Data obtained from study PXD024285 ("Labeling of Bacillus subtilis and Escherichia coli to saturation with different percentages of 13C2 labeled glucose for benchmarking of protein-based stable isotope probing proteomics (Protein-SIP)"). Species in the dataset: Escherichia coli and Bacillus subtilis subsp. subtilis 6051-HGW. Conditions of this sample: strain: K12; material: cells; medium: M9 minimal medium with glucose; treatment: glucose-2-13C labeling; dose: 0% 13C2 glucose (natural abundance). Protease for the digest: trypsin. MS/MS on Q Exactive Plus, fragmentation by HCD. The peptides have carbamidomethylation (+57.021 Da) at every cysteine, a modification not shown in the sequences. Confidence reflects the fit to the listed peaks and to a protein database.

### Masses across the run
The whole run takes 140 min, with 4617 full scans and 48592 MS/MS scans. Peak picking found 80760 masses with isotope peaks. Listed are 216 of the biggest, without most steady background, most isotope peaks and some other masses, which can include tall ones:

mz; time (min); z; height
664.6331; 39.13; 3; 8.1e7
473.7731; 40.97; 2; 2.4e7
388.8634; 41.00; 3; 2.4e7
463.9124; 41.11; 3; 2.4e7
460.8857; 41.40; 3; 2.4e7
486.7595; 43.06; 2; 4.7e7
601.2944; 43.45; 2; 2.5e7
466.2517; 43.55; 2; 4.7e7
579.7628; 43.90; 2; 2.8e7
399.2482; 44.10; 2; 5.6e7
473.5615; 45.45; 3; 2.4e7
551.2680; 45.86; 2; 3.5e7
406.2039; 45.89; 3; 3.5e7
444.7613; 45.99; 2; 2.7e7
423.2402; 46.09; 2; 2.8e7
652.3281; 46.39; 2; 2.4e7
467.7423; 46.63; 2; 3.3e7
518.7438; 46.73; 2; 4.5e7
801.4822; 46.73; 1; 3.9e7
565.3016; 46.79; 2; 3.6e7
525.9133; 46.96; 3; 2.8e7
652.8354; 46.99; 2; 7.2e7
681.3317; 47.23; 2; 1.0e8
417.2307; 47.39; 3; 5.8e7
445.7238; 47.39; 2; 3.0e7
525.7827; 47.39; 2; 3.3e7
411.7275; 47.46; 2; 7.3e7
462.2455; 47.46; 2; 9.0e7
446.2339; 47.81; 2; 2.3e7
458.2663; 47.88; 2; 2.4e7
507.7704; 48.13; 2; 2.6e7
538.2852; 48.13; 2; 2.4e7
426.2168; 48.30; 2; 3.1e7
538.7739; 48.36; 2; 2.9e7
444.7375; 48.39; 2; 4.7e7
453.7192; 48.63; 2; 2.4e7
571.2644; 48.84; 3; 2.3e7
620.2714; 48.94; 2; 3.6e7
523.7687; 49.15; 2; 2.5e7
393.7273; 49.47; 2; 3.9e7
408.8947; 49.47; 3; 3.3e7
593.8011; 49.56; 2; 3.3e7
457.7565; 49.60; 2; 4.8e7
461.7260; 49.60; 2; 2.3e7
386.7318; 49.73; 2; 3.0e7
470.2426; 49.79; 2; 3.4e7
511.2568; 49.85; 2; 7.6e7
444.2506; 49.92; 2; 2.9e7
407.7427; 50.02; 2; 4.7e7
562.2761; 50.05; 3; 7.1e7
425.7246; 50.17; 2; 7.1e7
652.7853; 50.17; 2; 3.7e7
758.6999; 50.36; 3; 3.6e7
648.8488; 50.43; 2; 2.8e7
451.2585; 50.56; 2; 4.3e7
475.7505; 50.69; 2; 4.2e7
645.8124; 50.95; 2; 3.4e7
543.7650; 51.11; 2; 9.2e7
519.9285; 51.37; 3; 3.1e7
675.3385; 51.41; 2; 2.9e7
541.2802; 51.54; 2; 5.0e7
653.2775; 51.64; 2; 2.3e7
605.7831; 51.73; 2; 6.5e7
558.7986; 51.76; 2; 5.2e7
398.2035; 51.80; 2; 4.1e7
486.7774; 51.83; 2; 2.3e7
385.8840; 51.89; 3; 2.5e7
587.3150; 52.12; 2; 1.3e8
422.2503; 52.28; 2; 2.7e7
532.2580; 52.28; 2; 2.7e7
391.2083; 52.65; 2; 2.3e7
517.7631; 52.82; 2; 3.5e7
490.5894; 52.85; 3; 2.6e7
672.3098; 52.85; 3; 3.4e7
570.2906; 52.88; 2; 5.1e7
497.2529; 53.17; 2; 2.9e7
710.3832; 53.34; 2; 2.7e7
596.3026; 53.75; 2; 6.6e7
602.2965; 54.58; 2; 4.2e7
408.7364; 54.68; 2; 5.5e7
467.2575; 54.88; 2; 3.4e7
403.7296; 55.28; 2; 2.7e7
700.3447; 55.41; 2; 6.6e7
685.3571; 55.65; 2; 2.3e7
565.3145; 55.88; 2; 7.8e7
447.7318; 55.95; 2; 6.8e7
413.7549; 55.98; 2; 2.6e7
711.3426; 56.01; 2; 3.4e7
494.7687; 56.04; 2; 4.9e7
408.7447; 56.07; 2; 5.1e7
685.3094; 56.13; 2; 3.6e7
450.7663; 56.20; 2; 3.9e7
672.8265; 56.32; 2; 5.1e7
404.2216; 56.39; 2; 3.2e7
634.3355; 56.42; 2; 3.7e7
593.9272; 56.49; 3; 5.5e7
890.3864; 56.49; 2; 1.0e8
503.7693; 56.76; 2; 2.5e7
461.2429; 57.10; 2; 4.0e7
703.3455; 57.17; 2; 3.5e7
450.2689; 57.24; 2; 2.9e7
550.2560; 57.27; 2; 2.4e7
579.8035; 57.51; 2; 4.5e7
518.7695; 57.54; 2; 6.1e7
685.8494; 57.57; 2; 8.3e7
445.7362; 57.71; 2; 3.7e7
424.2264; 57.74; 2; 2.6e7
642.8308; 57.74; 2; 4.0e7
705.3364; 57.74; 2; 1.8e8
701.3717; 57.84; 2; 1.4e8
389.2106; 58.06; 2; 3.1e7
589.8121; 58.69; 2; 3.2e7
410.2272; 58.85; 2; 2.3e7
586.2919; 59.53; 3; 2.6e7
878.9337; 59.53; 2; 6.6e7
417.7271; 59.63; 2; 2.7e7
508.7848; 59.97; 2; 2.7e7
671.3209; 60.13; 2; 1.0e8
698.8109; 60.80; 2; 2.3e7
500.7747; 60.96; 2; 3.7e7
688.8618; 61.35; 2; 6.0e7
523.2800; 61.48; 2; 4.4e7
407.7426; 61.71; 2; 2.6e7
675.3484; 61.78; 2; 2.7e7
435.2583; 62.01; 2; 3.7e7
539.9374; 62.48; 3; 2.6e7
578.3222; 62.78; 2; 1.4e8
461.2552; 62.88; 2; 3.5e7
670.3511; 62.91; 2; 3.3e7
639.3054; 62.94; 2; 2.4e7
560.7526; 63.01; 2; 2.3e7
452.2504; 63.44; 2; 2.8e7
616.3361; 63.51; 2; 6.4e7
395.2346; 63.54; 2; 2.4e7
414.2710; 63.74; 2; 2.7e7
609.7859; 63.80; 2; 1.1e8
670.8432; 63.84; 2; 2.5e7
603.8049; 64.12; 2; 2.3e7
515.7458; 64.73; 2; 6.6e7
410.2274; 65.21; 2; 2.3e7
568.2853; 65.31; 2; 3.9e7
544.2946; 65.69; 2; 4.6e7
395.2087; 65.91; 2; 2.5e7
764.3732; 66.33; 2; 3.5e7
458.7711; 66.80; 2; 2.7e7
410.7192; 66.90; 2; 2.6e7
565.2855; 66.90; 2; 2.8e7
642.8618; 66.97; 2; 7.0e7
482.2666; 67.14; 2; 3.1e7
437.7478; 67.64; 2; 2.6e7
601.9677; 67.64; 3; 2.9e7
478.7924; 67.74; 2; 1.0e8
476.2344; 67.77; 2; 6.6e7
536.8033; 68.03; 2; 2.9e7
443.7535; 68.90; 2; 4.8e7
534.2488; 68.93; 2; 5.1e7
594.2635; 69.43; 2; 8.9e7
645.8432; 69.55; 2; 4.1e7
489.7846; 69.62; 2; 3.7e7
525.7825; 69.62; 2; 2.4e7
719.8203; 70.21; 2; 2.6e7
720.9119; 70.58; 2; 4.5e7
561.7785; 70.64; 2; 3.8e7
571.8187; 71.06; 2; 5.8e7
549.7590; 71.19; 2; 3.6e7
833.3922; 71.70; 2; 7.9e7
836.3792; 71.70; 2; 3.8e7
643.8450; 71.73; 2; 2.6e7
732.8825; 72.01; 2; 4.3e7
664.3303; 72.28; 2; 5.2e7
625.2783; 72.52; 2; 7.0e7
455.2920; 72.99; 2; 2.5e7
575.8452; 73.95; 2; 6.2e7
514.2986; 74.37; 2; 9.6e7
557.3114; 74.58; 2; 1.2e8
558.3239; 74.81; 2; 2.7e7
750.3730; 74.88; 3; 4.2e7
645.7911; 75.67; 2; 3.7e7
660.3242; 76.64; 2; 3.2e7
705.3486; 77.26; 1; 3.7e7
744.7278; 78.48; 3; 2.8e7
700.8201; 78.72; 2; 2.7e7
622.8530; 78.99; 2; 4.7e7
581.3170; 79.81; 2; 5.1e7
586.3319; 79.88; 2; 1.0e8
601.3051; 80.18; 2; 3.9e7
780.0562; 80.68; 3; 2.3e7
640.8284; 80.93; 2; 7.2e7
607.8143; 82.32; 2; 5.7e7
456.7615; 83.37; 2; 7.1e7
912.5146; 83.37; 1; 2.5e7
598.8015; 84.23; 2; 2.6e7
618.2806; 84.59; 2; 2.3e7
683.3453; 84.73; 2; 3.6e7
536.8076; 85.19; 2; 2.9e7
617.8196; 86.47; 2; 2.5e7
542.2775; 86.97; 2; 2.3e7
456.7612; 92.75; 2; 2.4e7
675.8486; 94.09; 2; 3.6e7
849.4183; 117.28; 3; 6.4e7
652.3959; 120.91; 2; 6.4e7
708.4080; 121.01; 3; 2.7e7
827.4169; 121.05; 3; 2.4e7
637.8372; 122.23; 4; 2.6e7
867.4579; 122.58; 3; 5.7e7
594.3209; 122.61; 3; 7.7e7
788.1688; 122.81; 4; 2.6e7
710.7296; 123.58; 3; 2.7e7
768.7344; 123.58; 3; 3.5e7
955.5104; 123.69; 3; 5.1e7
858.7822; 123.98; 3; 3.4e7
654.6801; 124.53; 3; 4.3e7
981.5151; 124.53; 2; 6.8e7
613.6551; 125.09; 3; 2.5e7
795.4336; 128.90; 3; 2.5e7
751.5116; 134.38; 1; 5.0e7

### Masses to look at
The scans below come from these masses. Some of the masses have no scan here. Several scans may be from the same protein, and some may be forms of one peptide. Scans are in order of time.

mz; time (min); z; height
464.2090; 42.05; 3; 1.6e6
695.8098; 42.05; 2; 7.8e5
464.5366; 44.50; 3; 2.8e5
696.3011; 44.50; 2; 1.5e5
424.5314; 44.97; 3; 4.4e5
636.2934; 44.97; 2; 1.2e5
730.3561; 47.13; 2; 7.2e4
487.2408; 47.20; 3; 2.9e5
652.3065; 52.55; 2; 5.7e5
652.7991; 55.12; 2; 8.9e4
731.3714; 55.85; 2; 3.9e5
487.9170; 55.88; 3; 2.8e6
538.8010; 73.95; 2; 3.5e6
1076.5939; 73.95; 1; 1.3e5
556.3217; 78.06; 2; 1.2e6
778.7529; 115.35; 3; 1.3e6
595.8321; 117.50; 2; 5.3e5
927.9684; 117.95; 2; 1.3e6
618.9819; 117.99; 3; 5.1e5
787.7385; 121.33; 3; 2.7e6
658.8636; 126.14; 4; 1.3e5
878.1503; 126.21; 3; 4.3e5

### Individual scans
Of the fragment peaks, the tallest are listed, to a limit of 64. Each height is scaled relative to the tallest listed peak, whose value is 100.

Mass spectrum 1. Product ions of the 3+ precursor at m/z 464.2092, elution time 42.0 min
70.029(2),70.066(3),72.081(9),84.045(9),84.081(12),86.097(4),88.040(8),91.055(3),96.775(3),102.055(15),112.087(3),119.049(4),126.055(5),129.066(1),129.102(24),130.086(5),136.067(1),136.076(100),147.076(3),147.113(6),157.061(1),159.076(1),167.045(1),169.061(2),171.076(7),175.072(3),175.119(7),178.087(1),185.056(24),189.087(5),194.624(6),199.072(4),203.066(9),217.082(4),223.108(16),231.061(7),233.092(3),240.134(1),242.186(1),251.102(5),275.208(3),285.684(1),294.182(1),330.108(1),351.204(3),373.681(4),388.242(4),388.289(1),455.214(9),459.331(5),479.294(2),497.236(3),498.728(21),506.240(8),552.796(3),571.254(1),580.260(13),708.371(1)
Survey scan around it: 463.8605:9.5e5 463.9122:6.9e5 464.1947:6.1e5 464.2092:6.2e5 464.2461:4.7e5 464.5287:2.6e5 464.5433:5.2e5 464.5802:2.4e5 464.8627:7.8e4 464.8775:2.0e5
Matched peaks: y(1)+ (147.113); y(2)+ (294.182); y(3)+ (351.204); y(4)+ (479.294); y(6)+ (708.371); y(9)++ (506.240); b(2)+ (217.082); y(1)-H2O+ (129.102); y(1)-NH3+ (130.086); y(9)-H2O++ (497.236); b(2)-H2O+ (199.072); a(1)+ (102.055); a(2)+ (189.087); immonium E-H2O (84.045); immonium K-NH3 (84.081); immonium D (88.040); immonium Y (136.076)
Leading candidate: ESYSSENDKGFK
Match probability: 0.99
Could also be: none
Protein: T-protein (tyrA, P07023)

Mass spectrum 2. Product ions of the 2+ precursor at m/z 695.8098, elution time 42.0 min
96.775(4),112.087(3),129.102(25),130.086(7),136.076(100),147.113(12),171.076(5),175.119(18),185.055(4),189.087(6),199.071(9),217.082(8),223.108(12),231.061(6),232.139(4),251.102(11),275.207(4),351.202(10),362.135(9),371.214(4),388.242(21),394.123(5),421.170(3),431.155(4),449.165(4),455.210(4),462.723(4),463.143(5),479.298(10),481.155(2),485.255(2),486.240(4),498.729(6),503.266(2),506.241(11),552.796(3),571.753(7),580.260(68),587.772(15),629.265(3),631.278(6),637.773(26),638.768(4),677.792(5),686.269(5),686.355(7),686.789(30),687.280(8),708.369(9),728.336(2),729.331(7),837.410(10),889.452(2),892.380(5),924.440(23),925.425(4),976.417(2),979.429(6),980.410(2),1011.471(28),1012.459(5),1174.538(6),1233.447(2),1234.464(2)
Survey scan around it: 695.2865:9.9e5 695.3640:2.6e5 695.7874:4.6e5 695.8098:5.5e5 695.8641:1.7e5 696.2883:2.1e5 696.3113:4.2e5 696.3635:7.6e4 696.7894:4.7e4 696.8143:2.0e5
The same neutral mass as scan 1, at another charge and at about the same time. Recurring here: that scan's b(2)+, y(1)+, y(3)+, y(4)+, y(6)+ and y(9)++.
Matched peaks: y(1)+ (147.113); y(3)+ (351.202); y(4)+ (479.298); y(6)+ (708.369); y(7)+ (837.410); y(8)+ (924.440); y(8)++ (462.723); y(9)+ (1011.471); y(9)++ (506.241); y(10)+ (1174.538); y(10)++ (587.772); b(2)+ (217.082); y(1)-H2O+ (129.102); y(1)-NH3+ (130.086); b(2)-H2O+ (199.071); b(3)-H2O+ (362.135); b(4)-H2O+ (449.165); a(2)+ (189.087); internal SY-CO (223.108); internal SY (251.102); immonium Y (136.076)
Leading candidate: ESYSSENDKGFK
Match probability: 0.99
Could also be: none
Protein: T-protein (tyrA, P07023)

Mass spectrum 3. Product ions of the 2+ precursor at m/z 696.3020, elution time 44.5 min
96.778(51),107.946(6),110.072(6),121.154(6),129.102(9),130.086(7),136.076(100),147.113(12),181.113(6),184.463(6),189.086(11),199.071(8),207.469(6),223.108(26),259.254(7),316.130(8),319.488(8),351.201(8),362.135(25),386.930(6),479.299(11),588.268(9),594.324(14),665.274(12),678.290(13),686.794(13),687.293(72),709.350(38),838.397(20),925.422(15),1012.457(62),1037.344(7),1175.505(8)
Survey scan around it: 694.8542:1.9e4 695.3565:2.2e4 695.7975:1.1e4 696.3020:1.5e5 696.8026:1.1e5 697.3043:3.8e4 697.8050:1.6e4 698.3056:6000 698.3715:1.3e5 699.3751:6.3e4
Against scan 1, the neutral mass is about 0.98 Da heavier. Recurring here: scan 1's y(1)+, y(3)+ and y(4)+. Moved by the same mass: scan 1's y(6)+ to 709.350.
Matched peaks: y(1)+ (147.113); y(3)+ (351.201); y(4)+ (479.299); y(5)+ (594.324); y(6)+ (709.350); y(7)+ (838.397); y(8)+ (925.422); y(9)+ (1012.457); y(10)+ (1175.505); y(10)++ (588.268); y(1)-H2O+ (129.102); y(1)-NH3+ (130.086); b(2)-H2O+ (199.071); b(3)-H2O+ (362.135); a(2)+ (189.086); precursor-H2O++ (687.293); immonium Y (136.076)
Leading candidate: ESYSSEN(deam)DKGFK
Match probability: 0.99
Could also be: none
Protein: T-protein (tyrA, P07023)

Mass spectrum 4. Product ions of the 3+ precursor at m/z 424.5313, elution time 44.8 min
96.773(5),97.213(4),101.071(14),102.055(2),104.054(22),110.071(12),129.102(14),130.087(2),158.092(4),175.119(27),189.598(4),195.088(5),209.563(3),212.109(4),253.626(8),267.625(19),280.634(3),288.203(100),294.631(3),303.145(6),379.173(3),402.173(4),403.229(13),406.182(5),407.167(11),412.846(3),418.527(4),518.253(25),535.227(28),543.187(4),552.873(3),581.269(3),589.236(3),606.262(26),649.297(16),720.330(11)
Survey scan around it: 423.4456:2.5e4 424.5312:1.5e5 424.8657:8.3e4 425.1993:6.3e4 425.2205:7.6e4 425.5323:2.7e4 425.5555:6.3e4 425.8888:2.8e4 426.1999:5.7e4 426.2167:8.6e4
Matched peaks: y(1)+ (175.119); y(2)+ (288.203); y(3)+ (403.229); y(4)+ (518.253); y(5)+ (649.297); y(6)+ (720.330); b(4)-H2O+ (406.182); b(4)-NH3+ (407.167); b(5)-NH3+ (535.227); b(5)-H2O++ (267.625); b(6)-NH3+ (606.262); b(6)-H2O++ (303.145); a(1)+ (101.071); a(2)+ (158.092); precursor-H2O+++ (418.527); immonium M (104.054); immonium H (110.071)
Leading candidate: QGTHQAMDDIR
Match probability: 0.99
Could also be: none
Protein: Oligoribonuclease (orn, Q8XDP0)

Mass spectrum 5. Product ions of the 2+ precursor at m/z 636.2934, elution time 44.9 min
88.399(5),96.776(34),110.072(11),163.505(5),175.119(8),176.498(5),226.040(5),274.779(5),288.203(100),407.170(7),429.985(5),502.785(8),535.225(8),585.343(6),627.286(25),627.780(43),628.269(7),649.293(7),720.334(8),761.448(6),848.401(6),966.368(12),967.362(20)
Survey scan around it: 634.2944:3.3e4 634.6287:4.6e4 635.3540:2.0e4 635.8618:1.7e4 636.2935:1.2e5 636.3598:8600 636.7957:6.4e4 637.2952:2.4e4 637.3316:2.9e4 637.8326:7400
The same neutral mass as scan 4, in a different charge state and at about the same time. The peaks in common include that scan's y(1)+, y(2)+, y(5)+ and y(6)+.
Matched peaks: y(1)+ (175.119); y(2)+ (288.203); y(5)+ (649.293); y(6)+ (720.334); y(7)+ (848.401); b(4)-NH3+ (407.170); b(5)-NH3+ (535.225); b(9)-H2O+ (966.368); b(9)-NH3+ (967.362); precursor-H2O++ (627.286); precursor-NH3++ (627.780); immonium H (110.072)
Leading candidate: QGTHQAMDDIR
Match probability: 0.99
Could also be: none
Protein: Oligoribonuclease (orn, Q8XDP0)

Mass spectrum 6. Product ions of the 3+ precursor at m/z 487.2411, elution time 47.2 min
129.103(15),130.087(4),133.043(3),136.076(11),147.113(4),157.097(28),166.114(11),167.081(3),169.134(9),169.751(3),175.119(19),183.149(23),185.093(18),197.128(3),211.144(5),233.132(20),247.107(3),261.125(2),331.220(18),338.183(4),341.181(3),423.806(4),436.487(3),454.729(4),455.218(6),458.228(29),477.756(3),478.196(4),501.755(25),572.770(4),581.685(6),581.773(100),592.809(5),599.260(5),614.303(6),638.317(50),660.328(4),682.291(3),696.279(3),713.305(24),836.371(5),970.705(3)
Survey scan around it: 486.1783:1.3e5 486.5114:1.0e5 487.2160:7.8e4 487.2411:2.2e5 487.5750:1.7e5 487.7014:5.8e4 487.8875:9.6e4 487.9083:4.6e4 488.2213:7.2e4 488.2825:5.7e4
Matched peaks: y(1)+ (175.119); y(2)+ (331.220); y(2)++ (166.114); y(9)++ (501.755); y(10)++ (581.773); y(11)++ (638.317); y(12)+++ (458.228); b(2)+ (185.093); y(5)-NH3+ (614.303); y(10)-H2O++ (572.770); b(2)-H2O+ (167.081); a(2)+ (157.097); internal PI-CO (183.149); internal PI (211.144); immonium C(cam) (133.043)
Leading candidate: SPICGNSIGQDRR
Match probability: 0.90
Could also be: none
Protein: Oligoribonuclease (orn, Q8XDP0)

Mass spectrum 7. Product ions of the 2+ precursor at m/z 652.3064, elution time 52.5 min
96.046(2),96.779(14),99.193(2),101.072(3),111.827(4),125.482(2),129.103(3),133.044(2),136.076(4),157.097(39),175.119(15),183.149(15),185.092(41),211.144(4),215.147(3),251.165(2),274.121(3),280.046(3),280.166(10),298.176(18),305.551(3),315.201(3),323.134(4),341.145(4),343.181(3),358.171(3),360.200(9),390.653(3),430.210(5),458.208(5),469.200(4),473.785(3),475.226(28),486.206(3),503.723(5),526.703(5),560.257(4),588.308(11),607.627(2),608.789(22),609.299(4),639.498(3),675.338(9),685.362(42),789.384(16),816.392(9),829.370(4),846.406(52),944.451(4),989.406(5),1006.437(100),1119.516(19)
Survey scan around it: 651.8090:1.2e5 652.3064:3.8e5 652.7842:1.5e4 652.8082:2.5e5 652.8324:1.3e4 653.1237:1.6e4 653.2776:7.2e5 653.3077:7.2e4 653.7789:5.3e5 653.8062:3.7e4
Relative to scan 6, this peptide measures about 156.10 Da lighter. The peaks in common include scan 6's b(2)+ and y(1)+. Shifted by that mass, divided by the ion's charge: that scan's y(10)++ to 503.723 (y(9)++ here).
Matched peaks: y(1)+ (175.119); y(4)+ (475.226); y(5)+ (588.308); y(6)+ (675.338); y(7)+ (789.384); y(8)+ (846.406); y(9)+ (1006.437); y(9)++ (503.723); y(10)+ (1119.516); y(11)++ (608.789); b(2)+ (185.092); b(3)+ (298.176); b(4)+ (458.208); y(8)-NH3+ (829.370); y(9)-NH3+ (989.406); b(3)-H2O+ (280.166); a(2)+ (157.097); a(4)+ (430.210); internal PI-CO (183.149); internal PI (211.144); internal IC (274.121); immonium Q (101.072); immonium C(cam) (133.044)
Leading candidate: SPICGNSIGQDR
Match probability: 0.99
Could also be: none
Protein: Oligoribonuclease (orn, Q8XDP0)

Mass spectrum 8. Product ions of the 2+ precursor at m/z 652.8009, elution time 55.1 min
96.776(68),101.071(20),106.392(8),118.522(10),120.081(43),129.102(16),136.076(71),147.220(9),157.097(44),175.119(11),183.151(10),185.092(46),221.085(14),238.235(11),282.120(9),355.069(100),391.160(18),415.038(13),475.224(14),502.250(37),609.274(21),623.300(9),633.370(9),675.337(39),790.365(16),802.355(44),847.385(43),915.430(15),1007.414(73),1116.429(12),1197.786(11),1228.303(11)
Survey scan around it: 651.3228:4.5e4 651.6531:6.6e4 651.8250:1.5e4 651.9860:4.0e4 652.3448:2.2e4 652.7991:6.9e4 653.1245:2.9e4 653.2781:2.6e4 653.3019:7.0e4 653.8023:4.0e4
Against scan 7, this peptide measures about 0.99 Da heavier. Recurring here: scan 7's b(2)+, y(1)+, y(4)+ and y(6)+. Moved by the same mass, divided by the ion's charge: that scan's y(7)+ to 790.365, y(8)+ to 847.385, y(9)+ to 1007.414, y(11)++ to 609.274.
Matched peaks: y(1)+ (175.119); y(4)+ (475.224); y(6)+ (675.337); y(7)+ (790.365); y(8)+ (847.385); y(9)+ (1007.414); y(11)++ (609.274); b(2)+ (185.092); a(2)+ (157.097); immonium Q (101.071)
Leading candidate: SPICGN(deam)SIGQDR
Match probability: 0.99
Could also be: none
Protein: Oligoribonuclease (orn, Q8XDP0)

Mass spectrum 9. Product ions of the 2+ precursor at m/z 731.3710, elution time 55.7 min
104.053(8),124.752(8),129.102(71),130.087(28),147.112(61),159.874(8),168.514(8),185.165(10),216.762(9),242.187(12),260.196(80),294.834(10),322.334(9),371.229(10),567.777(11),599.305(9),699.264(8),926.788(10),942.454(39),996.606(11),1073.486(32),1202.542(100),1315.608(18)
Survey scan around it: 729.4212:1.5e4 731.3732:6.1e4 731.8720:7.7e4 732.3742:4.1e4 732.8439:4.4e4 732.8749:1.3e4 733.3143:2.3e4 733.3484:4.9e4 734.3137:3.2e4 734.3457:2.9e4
Matched peaks: y(1)+ (147.112); y(2)+ (260.196); y(10)++ (567.777); b(5)+ (599.305); b(9)+ (942.454); b(10)+ (1073.486); b(11)+ (1202.542); b(12)+ (1315.608); y(1)-H2O+ (129.102); y(1)-NH3+ (130.087); y(3)-H2O+ (371.229); a(2)+ (185.165); immonium M (104.053)
Leading candidate: VIDRDQAGSMELK
Match probability: 0.99
Could also be: none
Protein: Sulfate adenylyltransferase subunit 2 (cysD, P21156)

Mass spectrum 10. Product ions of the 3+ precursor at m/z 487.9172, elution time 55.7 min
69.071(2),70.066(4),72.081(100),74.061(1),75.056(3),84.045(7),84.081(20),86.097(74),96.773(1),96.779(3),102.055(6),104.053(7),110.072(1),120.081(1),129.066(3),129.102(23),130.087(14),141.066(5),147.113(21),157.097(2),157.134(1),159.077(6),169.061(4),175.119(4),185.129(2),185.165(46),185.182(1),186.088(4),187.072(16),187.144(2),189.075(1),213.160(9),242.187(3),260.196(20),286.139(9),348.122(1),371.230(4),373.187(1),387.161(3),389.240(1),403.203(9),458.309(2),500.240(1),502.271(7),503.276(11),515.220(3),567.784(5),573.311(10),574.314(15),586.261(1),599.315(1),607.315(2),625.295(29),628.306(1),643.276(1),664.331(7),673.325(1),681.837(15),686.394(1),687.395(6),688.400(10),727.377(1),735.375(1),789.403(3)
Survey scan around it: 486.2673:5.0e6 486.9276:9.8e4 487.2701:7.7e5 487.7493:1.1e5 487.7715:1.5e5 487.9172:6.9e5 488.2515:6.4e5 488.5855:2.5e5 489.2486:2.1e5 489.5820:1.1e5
Same neutral mass as scan 9, at another charge and at about the same time. Shared peaks include scan 9's b(5)+, y(1)+, y(2)+ and y(10)++.
Matched peaks: y(1)+ (147.113); y(1)++ (74.061); y(2)+ (260.196); y(3)+ (389.240); y(5)+ (607.315); y(6)+ (664.331); y(7)+ (735.375); y(10)++ (567.784); y(11)++ (625.295); y(12)++ (681.837); b(2)+ (213.160); b(5)+ (599.315); b(6)+ (727.377); y(1)-H2O+ (129.102); y(1)-NH3+ (130.087); y(2)-H2O+ (242.187); y(3)-H2O+ (371.230); y(4)-H2O+ (502.271); y(12)-NH3++ (673.325); a(2)+ (185.165); internal AG (129.066); internal SME (348.122); internal DRD (387.161); internal DRDQ (515.220); immonium V (72.081); immonium E-H2O (84.045); immonium K-NH3 (84.081); immonium L/I (86.097); immonium E (102.055); immonium M (104.053)
Leading candidate: VIDRDQAGSMELK
Match probability: 0.99
Could also be: none
Protein: Sulfate adenylyltransferase subunit 2 (cysD, P21156)

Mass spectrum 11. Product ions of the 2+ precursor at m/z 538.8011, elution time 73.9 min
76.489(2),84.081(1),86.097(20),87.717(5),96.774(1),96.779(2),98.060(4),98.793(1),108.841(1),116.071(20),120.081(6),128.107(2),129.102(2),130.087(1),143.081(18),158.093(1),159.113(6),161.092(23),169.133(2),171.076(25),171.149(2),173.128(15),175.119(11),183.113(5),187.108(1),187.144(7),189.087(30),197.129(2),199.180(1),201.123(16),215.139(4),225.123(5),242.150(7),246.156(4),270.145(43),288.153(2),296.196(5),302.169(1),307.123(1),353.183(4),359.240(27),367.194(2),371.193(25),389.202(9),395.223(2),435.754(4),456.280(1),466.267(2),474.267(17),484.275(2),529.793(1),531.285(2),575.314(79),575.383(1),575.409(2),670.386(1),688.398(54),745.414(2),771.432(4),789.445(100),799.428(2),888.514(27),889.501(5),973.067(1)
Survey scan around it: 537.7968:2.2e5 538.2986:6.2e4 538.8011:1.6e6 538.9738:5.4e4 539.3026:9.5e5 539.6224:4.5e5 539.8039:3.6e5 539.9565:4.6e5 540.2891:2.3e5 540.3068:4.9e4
Matched peaks: y(1)+ (175.119); y(2)+ (246.156); y(3)+ (359.240); y(4)+ (474.267); y(5)+ (575.314); y(6)+ (688.398); y(7)+ (789.445); y(7)++ (395.223); y(8)+ (888.514); b(2)+ (189.087); b(3)+ (288.153); b(4)+ (389.202); y(1)-NH3+ (158.093); y(6)-H2O+ (670.386); y(7)-H2O+ (771.432); y(8)-H2O++ (435.754); b(2)-H2O+ (171.076); b(3)-H2O+ (270.145); b(4)-H2O+ (371.193); b(5)-H2O+ (484.275); a(2)+ (161.092); precursor-H2O++ (529.793); internal TV-CO (173.128); internal TV-H2O (183.113); internal TI-CO (187.144); internal TI-H2O (197.129); internal TV (201.123); internal TI (215.139); internal TVT (302.169); immonium L/I (86.097)
Leading candidate: STVTITDLAR
Match probability: 0.99
Could also be: none
Protein: Histidinol-phosphate aminotransferase (hisC, Q9S5G6)

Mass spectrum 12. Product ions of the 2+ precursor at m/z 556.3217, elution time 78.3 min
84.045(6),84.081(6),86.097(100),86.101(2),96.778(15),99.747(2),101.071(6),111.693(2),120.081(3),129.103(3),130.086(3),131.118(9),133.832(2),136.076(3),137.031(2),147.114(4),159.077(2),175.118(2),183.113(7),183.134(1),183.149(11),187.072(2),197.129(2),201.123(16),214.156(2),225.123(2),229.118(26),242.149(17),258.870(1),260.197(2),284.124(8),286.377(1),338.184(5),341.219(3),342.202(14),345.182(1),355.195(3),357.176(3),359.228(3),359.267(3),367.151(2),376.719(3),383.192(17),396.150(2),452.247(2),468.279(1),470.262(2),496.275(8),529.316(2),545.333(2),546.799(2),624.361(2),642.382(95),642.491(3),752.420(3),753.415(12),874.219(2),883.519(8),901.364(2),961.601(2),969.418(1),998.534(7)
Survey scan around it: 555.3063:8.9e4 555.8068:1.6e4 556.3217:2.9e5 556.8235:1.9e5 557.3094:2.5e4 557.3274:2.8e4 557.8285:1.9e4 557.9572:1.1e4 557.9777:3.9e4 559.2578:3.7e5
Matched peaks: y(1)+ (147.114); y(2)+ (260.197); y(3)+ (359.267); y(5)+ (545.333); y(6)+ (642.382); y(8)+ (883.519); y(9)+ (998.534); b(2)+ (229.118); b(3)+ (342.202); b(4)+ (470.262); y(1)-H2O+ (129.103); y(1)-NH3+ (130.086); y(6)-H2O+ (624.361); y(7)-H2O+ (752.420); y(7)-NH3+ (753.415); y(7)-H2O++ (376.719); b(4)-H2O+ (452.247); a(2)+ (201.123); internal GE-CO (159.077); internal GE (187.072); internal LQ-CO (214.156); internal LQ (242.149); internal PGE (284.124); internal DLQ (357.176); internal PGEV (383.192); internal PGEVI (496.275); immonium E-H2O (84.045); immonium K-NH3 (84.081); immonium L/I (86.097); immonium Q (101.071)
Leading candidate: IDLQPGEVIK
Match probability: 0.99
Could also be: none
Protein: Sulfate adenylyltransferase subunit 2 (cysD, P21156)

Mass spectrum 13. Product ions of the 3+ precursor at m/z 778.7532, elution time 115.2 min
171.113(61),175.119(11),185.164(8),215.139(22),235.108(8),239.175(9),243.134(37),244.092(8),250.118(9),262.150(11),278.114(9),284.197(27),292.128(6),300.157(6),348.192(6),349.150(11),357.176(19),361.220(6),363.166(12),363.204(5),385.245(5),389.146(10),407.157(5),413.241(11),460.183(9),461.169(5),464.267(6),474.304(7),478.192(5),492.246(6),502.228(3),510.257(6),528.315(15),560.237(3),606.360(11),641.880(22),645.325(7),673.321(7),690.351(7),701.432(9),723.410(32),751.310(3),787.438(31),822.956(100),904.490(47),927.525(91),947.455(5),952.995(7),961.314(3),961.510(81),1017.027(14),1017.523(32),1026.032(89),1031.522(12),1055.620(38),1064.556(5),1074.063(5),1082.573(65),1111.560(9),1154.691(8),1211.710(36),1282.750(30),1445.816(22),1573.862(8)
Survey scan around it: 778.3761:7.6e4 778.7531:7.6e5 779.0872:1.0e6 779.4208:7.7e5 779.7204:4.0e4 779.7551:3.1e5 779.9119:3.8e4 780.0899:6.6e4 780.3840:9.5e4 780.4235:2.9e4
Matched peaks: y(1)+ (175.119); y(2)+ (262.150); y(3)+ (361.220); y(4)+ (474.304); y(6)+ (701.432); y(8)+ (927.525); y(8)++ (464.267); y(9)+ (1055.620); y(9)++ (528.315); y(10)+ (1154.691); y(11)+ (1211.710); y(11)++ (606.360); y(12)+ (1282.750); y(12)++ (641.880); y(13)+ (1445.816); y(13)++ (723.410); y(14)+ (1573.862); y(14)++ (787.438); y(15)++ (822.956); y(16)++ (904.490); y(17)++ (961.510); y(18)++ (1026.032); y(19)++ (1082.573); b(2)+ (171.113); b(3)+ (284.197); b(4)+ (413.241); b(6)+ (690.351); y(17)-NH3++ (952.995); y(18)-H2O++ (1017.027); y(18)-NH3++ (1017.523); y(19)-NH3++ (1074.063); b(5)-NH3+ (510.257); b(6)-NH3+ (673.321); a(4)+ (385.245); internal IE-CO (215.139); internal YA (235.108); internal IE (243.134); internal EN (244.092); internal NY-CO (250.118); internal NY (278.114); internal QY (292.128); internal NYA (349.150); internal IEN (357.176); internal YAQ (363.166); internal ENY-H2O (389.146); internal ENY (407.157); internal ENYA (478.192)
Leading candidate: AVIENYAQYAGVKPEQVLVSR
Match probability: 0.99
Could also be: none
Protein: Histidinol-phosphate aminotransferase (hisC, Q9S5G6)

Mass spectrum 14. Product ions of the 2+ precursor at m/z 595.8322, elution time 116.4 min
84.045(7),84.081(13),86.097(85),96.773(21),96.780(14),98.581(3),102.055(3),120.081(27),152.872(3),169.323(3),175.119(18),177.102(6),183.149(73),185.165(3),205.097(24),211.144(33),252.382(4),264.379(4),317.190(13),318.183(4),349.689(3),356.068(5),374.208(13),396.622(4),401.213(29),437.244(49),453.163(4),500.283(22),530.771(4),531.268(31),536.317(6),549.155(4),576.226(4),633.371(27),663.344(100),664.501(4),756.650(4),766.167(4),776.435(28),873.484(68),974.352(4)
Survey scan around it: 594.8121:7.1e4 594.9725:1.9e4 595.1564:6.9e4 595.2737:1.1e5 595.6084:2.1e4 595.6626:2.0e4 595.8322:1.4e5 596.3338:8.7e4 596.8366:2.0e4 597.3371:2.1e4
Matched peaks: y(1)+ (175.119); y(3)+ (401.213); y(4)+ (500.283); y(5)+ (663.344); y(6)+ (776.435); y(7)+ (873.484); y(7)++ (437.244); b(2)+ (205.097); b(3)+ (318.183); a(2)+ (177.102); internal LP-CO (183.149); internal LP (211.144); internal PIY (374.208); immonium E-H2O (84.045); immonium L/I (86.097); immonium E (102.055); immonium F (120.081)
Leading candidate: FGLPIYVPER
Match probability: 0.99
Could also be: none
Protein: T-protein (tyrA, P07023)

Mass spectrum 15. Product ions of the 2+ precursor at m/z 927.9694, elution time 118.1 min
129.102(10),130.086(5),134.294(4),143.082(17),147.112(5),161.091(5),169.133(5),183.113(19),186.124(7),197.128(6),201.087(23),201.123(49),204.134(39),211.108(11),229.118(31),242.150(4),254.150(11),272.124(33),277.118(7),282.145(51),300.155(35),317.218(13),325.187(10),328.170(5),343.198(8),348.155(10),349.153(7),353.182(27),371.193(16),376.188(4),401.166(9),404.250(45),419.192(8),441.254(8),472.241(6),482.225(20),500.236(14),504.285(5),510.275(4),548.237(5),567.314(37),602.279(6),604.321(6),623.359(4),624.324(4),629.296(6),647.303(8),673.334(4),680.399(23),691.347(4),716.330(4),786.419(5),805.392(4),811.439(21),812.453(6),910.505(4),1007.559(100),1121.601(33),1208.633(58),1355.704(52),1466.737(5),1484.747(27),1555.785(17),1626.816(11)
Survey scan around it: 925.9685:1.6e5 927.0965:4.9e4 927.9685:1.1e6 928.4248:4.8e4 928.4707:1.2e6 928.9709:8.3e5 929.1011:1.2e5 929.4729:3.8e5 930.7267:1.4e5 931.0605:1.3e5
Matched peaks: y(1)+ (147.112); y(2)+ (204.134); y(3)+ (317.218); y(4)+ (404.250); y(5)+ (567.314); y(6)+ (680.399); y(7)+ (811.439); y(8)+ (910.505); y(9)+ (1007.559); y(9)++ (504.285); y(10)+ (1121.601); y(11)+ (1208.633); y(12)+ (1355.704); y(13)+ (1484.747); y(14)+ (1555.785); y(15)+ (1626.816); b(2)+ (229.118); b(3)+ (300.155); b(4)+ (371.193); b(5)+ (500.236); b(6)+ (647.303); y(1)-H2O+ (129.102); y(1)-NH3+ (130.086); y(2)-H2O+ (186.124); y(13)-H2O+ (1466.737); b(2)-H2O+ (211.108); b(3)-H2O+ (282.145); b(4)-H2O+ (353.182); b(5)-H2O+ (482.225); b(6)-H2O+ (629.296); b(7)-H2O+ (716.330); a(2)+ (201.123); a(4)+ (343.198); a(5)+ (472.241); internal AA (143.082); internal PV-CO (169.133); internal PV (197.128); internal AE (201.087); internal VAA (242.150); internal AAE (272.124); internal EF (277.118); internal PVM (328.170); internal AEF (348.155); internal FSN (349.153); internal AAEF (419.192); internal PVML (441.254); internal PVMLY (604.321); internal PVMLYS (691.347)
Leading candidate: EVAAEFSNPVMLYSIGK
Match probability: 0.99
Could also be: none
Protein: Sulfate adenylyltransferase subunit 2 (cysD, P21156)

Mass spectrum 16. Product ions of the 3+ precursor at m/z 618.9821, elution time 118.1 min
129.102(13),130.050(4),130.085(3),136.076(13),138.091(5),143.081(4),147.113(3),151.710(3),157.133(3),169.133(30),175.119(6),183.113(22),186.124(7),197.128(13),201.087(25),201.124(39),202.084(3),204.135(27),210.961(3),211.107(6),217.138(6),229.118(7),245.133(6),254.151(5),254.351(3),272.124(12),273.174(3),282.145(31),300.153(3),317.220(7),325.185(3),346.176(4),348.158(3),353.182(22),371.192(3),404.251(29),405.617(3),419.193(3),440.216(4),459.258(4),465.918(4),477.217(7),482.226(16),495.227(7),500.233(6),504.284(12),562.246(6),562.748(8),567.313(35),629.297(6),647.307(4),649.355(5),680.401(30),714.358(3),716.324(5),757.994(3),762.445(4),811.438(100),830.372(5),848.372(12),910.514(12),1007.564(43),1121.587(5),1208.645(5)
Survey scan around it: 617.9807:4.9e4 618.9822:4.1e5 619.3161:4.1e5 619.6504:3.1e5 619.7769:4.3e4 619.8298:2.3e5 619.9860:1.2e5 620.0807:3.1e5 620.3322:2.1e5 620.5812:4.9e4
The same neutral mass as scan 15, at another charge and at about the same time. The peaks in common include scan 15's y(5)+, y(6)+, y(7)+, y(8)+, y(9)+, y(9)++, y(10)+ and y(11)+.
Matched peaks: y(1)+ (147.113); y(2)+ (204.135); y(3)+ (317.220); y(4)+ (404.251); y(5)+ (567.313); y(6)+ (680.401); y(7)+ (811.438); y(8)+ (910.514); y(9)+ (1007.564); y(9)++ (504.284); y(10)+ (1121.587); y(11)+ (1208.645); b(2)+ (229.118); b(3)+ (300.153); b(4)+ (371.192); b(5)+ (500.233); b(6)+ (647.307); b(8)+ (848.372); y(1)-H2O+ (129.102); y(1)-NH3+ (130.085); y(2)-H2O+ (186.124); b(2)-H2O+ (211.107); b(3)-H2O+ (282.145); b(4)-H2O+ (353.182); b(5)-H2O+ (482.226); b(6)-H2O+ (629.297); b(7)-H2O+ (716.324); b(8)-H2O+ (830.372); a(2)+ (201.124); internal AA (143.081); internal PV-CO (169.133); internal PV (197.128); internal AE (201.087); internal SN (202.084); internal ML-CO (217.138); internal ML (245.133); internal AAE (272.124); internal AEF (348.158); internal AAEF (419.193); internal MLYS (495.227); immonium Y (136.076)
Leading candidate: EVAAEFSNPVMLYSIGK
Match probability: 0.99
Could also be: none
Protein: Sulfate adenylyltransferase subunit 2 (cysD, P21156)

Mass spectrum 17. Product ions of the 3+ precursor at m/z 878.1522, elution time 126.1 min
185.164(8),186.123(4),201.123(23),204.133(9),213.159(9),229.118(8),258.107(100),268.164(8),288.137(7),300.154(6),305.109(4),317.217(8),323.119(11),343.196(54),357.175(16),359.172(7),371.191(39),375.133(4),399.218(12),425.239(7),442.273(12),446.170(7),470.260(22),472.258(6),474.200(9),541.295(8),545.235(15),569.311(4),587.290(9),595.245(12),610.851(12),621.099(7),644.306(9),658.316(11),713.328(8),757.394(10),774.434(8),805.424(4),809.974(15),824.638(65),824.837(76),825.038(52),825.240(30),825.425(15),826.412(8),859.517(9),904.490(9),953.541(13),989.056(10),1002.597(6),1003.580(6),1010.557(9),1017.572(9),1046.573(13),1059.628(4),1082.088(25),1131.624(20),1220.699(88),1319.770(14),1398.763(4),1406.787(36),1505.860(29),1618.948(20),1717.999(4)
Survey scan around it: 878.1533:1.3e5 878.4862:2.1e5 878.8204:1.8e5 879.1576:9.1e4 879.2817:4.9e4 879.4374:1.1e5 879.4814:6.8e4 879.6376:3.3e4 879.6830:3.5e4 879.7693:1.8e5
Matched peaks: y(2)+ (204.133); y(3)+ (317.217); y(7)+ (774.434); y(9)+ (1010.557); y(11)+ (1220.699); y(11)++ (610.851); y(12)+ (1319.770); y(13)+ (1406.787); y(14)+ (1505.860); y(15)+ (1618.948); y(15)++ (809.974); y(16)+ (1717.999); y(16)++ (859.517); y(18)++ (953.541); y(19)++ (989.056); y(20)++ (1046.573); y(21)++ (1082.088); y(22)++ (1131.624); b(3)+ (258.107); b(4)+ (371.191); b(5)+ (470.260); b(6)+ (541.295); y(2)-H2O+ (186.123); a(4)+ (343.196); internal IV-CO (185.164); internal VT (201.123); internal IV (213.159); internal DI (229.118); internal GMV (288.137); internal ADI (300.154); internal EQV (357.175); internal AGMV (359.172); internal DAGM (375.133)
Leading candidate: AADIVADAGMVIVSVPIHVTEQVIGK
Match probability: 0.99
Could also be: none
Protein: T-protein (tyrA, P07023)

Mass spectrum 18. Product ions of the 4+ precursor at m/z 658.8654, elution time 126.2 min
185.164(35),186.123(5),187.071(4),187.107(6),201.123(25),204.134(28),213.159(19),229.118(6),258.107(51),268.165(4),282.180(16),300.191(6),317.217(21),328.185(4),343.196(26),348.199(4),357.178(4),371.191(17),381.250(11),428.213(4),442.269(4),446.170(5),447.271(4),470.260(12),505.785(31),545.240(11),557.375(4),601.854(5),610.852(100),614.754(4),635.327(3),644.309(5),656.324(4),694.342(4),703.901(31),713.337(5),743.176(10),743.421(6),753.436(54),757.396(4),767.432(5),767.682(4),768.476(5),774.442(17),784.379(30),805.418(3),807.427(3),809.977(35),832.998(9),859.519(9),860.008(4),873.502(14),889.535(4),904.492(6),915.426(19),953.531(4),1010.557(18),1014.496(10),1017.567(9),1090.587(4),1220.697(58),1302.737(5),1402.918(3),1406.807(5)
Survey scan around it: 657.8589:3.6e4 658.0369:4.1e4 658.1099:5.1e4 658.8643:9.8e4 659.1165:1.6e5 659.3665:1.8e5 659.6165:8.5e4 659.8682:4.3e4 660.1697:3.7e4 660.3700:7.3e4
The same neutral mass as scan 17, at another charge and at about the same time. Recurring here: scan 17's y(7)+, y(9)+, y(11)+, y(11)++, y(13)+, y(15)++, y(16)++ and y(18)++.
Matched peaks: y(2)+ (204.134); y(3)+ (317.217); y(7)+ (774.442); y(8)+ (873.502); y(9)+ (1010.557); y(9)++ (505.785); y(11)+ (1220.697); y(11)++ (610.852); y(13)+ (1406.807); y(13)++ (703.901); y(14)++ (753.436); y(15)++ (809.977); y(16)++ (859.519); y(18)++ (953.531); b(3)+ (258.107); b(4)+ (371.191); b(5)+ (470.260); b(7)+ (656.324); b(9)+ (784.379); b(10)+ (915.426); b(11)+ (1014.496); y(2)-H2O+ (186.123); y(2)-NH3+ (187.107); y(3)-NH3+ (300.191); y(7)-NH3+ (757.396); y(11)-H2O++ (601.854); y(12)-NH3+ (1302.737); a(4)+ (343.196); internal IV-CO (185.164); internal AD (187.071); internal VT (201.123); internal IV (213.159); internal DI (229.118); internal DIV (328.185); internal PIH (348.199); internal EQV (357.178); internal VPIH (447.271)
Leading candidate: AADIVADAGMVIVSVPIHVTEQVIGK
Match probability: 0.99
Could also be: none
Protein: T-protein (tyrA, P07023)

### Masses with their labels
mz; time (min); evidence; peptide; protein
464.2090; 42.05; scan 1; ESYSSENDKGFK; tyrA
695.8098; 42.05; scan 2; ESYSSENDKGFK; tyrA
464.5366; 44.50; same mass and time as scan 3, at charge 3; ESYSSEN(deam)DKGFK; tyrA
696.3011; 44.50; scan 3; ESYSSEN(deam)DKGFK; tyrA
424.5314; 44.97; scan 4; QGTHQAMDDIR; orn
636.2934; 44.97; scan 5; QGTHQAMDDIR; orn
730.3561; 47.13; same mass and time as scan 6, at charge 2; SPICGNSIGQDRR; orn
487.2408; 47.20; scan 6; SPICGNSIGQDRR; orn
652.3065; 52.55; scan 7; SPICGNSIGQDR; orn
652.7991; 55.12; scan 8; SPICGN(deam)SIGQDR; orn
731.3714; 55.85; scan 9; VIDRDQAGSMELK; cysD
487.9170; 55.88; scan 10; VIDRDQAGSMELK; cysD
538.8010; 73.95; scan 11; STVTITDLAR; hisC
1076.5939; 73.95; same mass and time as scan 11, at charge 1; STVTITDLAR; hisC
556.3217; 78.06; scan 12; IDLQPGEVIK; cysD
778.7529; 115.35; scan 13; AVIENYAQYAGVKPEQVLVSR; hisC
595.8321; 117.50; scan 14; FGLPIYVPER; tyrA
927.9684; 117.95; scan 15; EVAAEFSNPVMLYSIGK; cysD
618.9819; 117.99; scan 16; EVAAEFSNPVMLYSIGK; cysD
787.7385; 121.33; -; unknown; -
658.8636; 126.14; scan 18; AADIVADAGMVIVSVPIHVTEQVIGK; tyrA
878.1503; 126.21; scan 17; AADIVADAGMVIVSVPIHVTEQVIGK; tyrA

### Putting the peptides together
- Scans 1, 2, 3, 14, 17 and 18: 3 peptides of T-protein (tyrA, P07023). These scans cover residues 40-49, 81-92 and 136-161 of its 373 residues.
- Scans 4, 5, 6, 7 and 8: 3 peptides of Oligoribonuclease (orn, Q8XDP0). These scans cover residues 102-114 and 155-165 of its 181 residues.
- Scans 9, 10, 12, 15 and 16: 3 peptides of Sulfate adenylyltransferase subunit 2 (cysD, P21156). These scans cover residues 22-38, 231-240 and 284-296 of its 302 residues.
- Scans 11 and 13: 2 peptides of Histidinol-phosphate aminotransferase (hisC, Q9S5G6). These scans cover residues 2-11 and 62-82 of its 356 residues.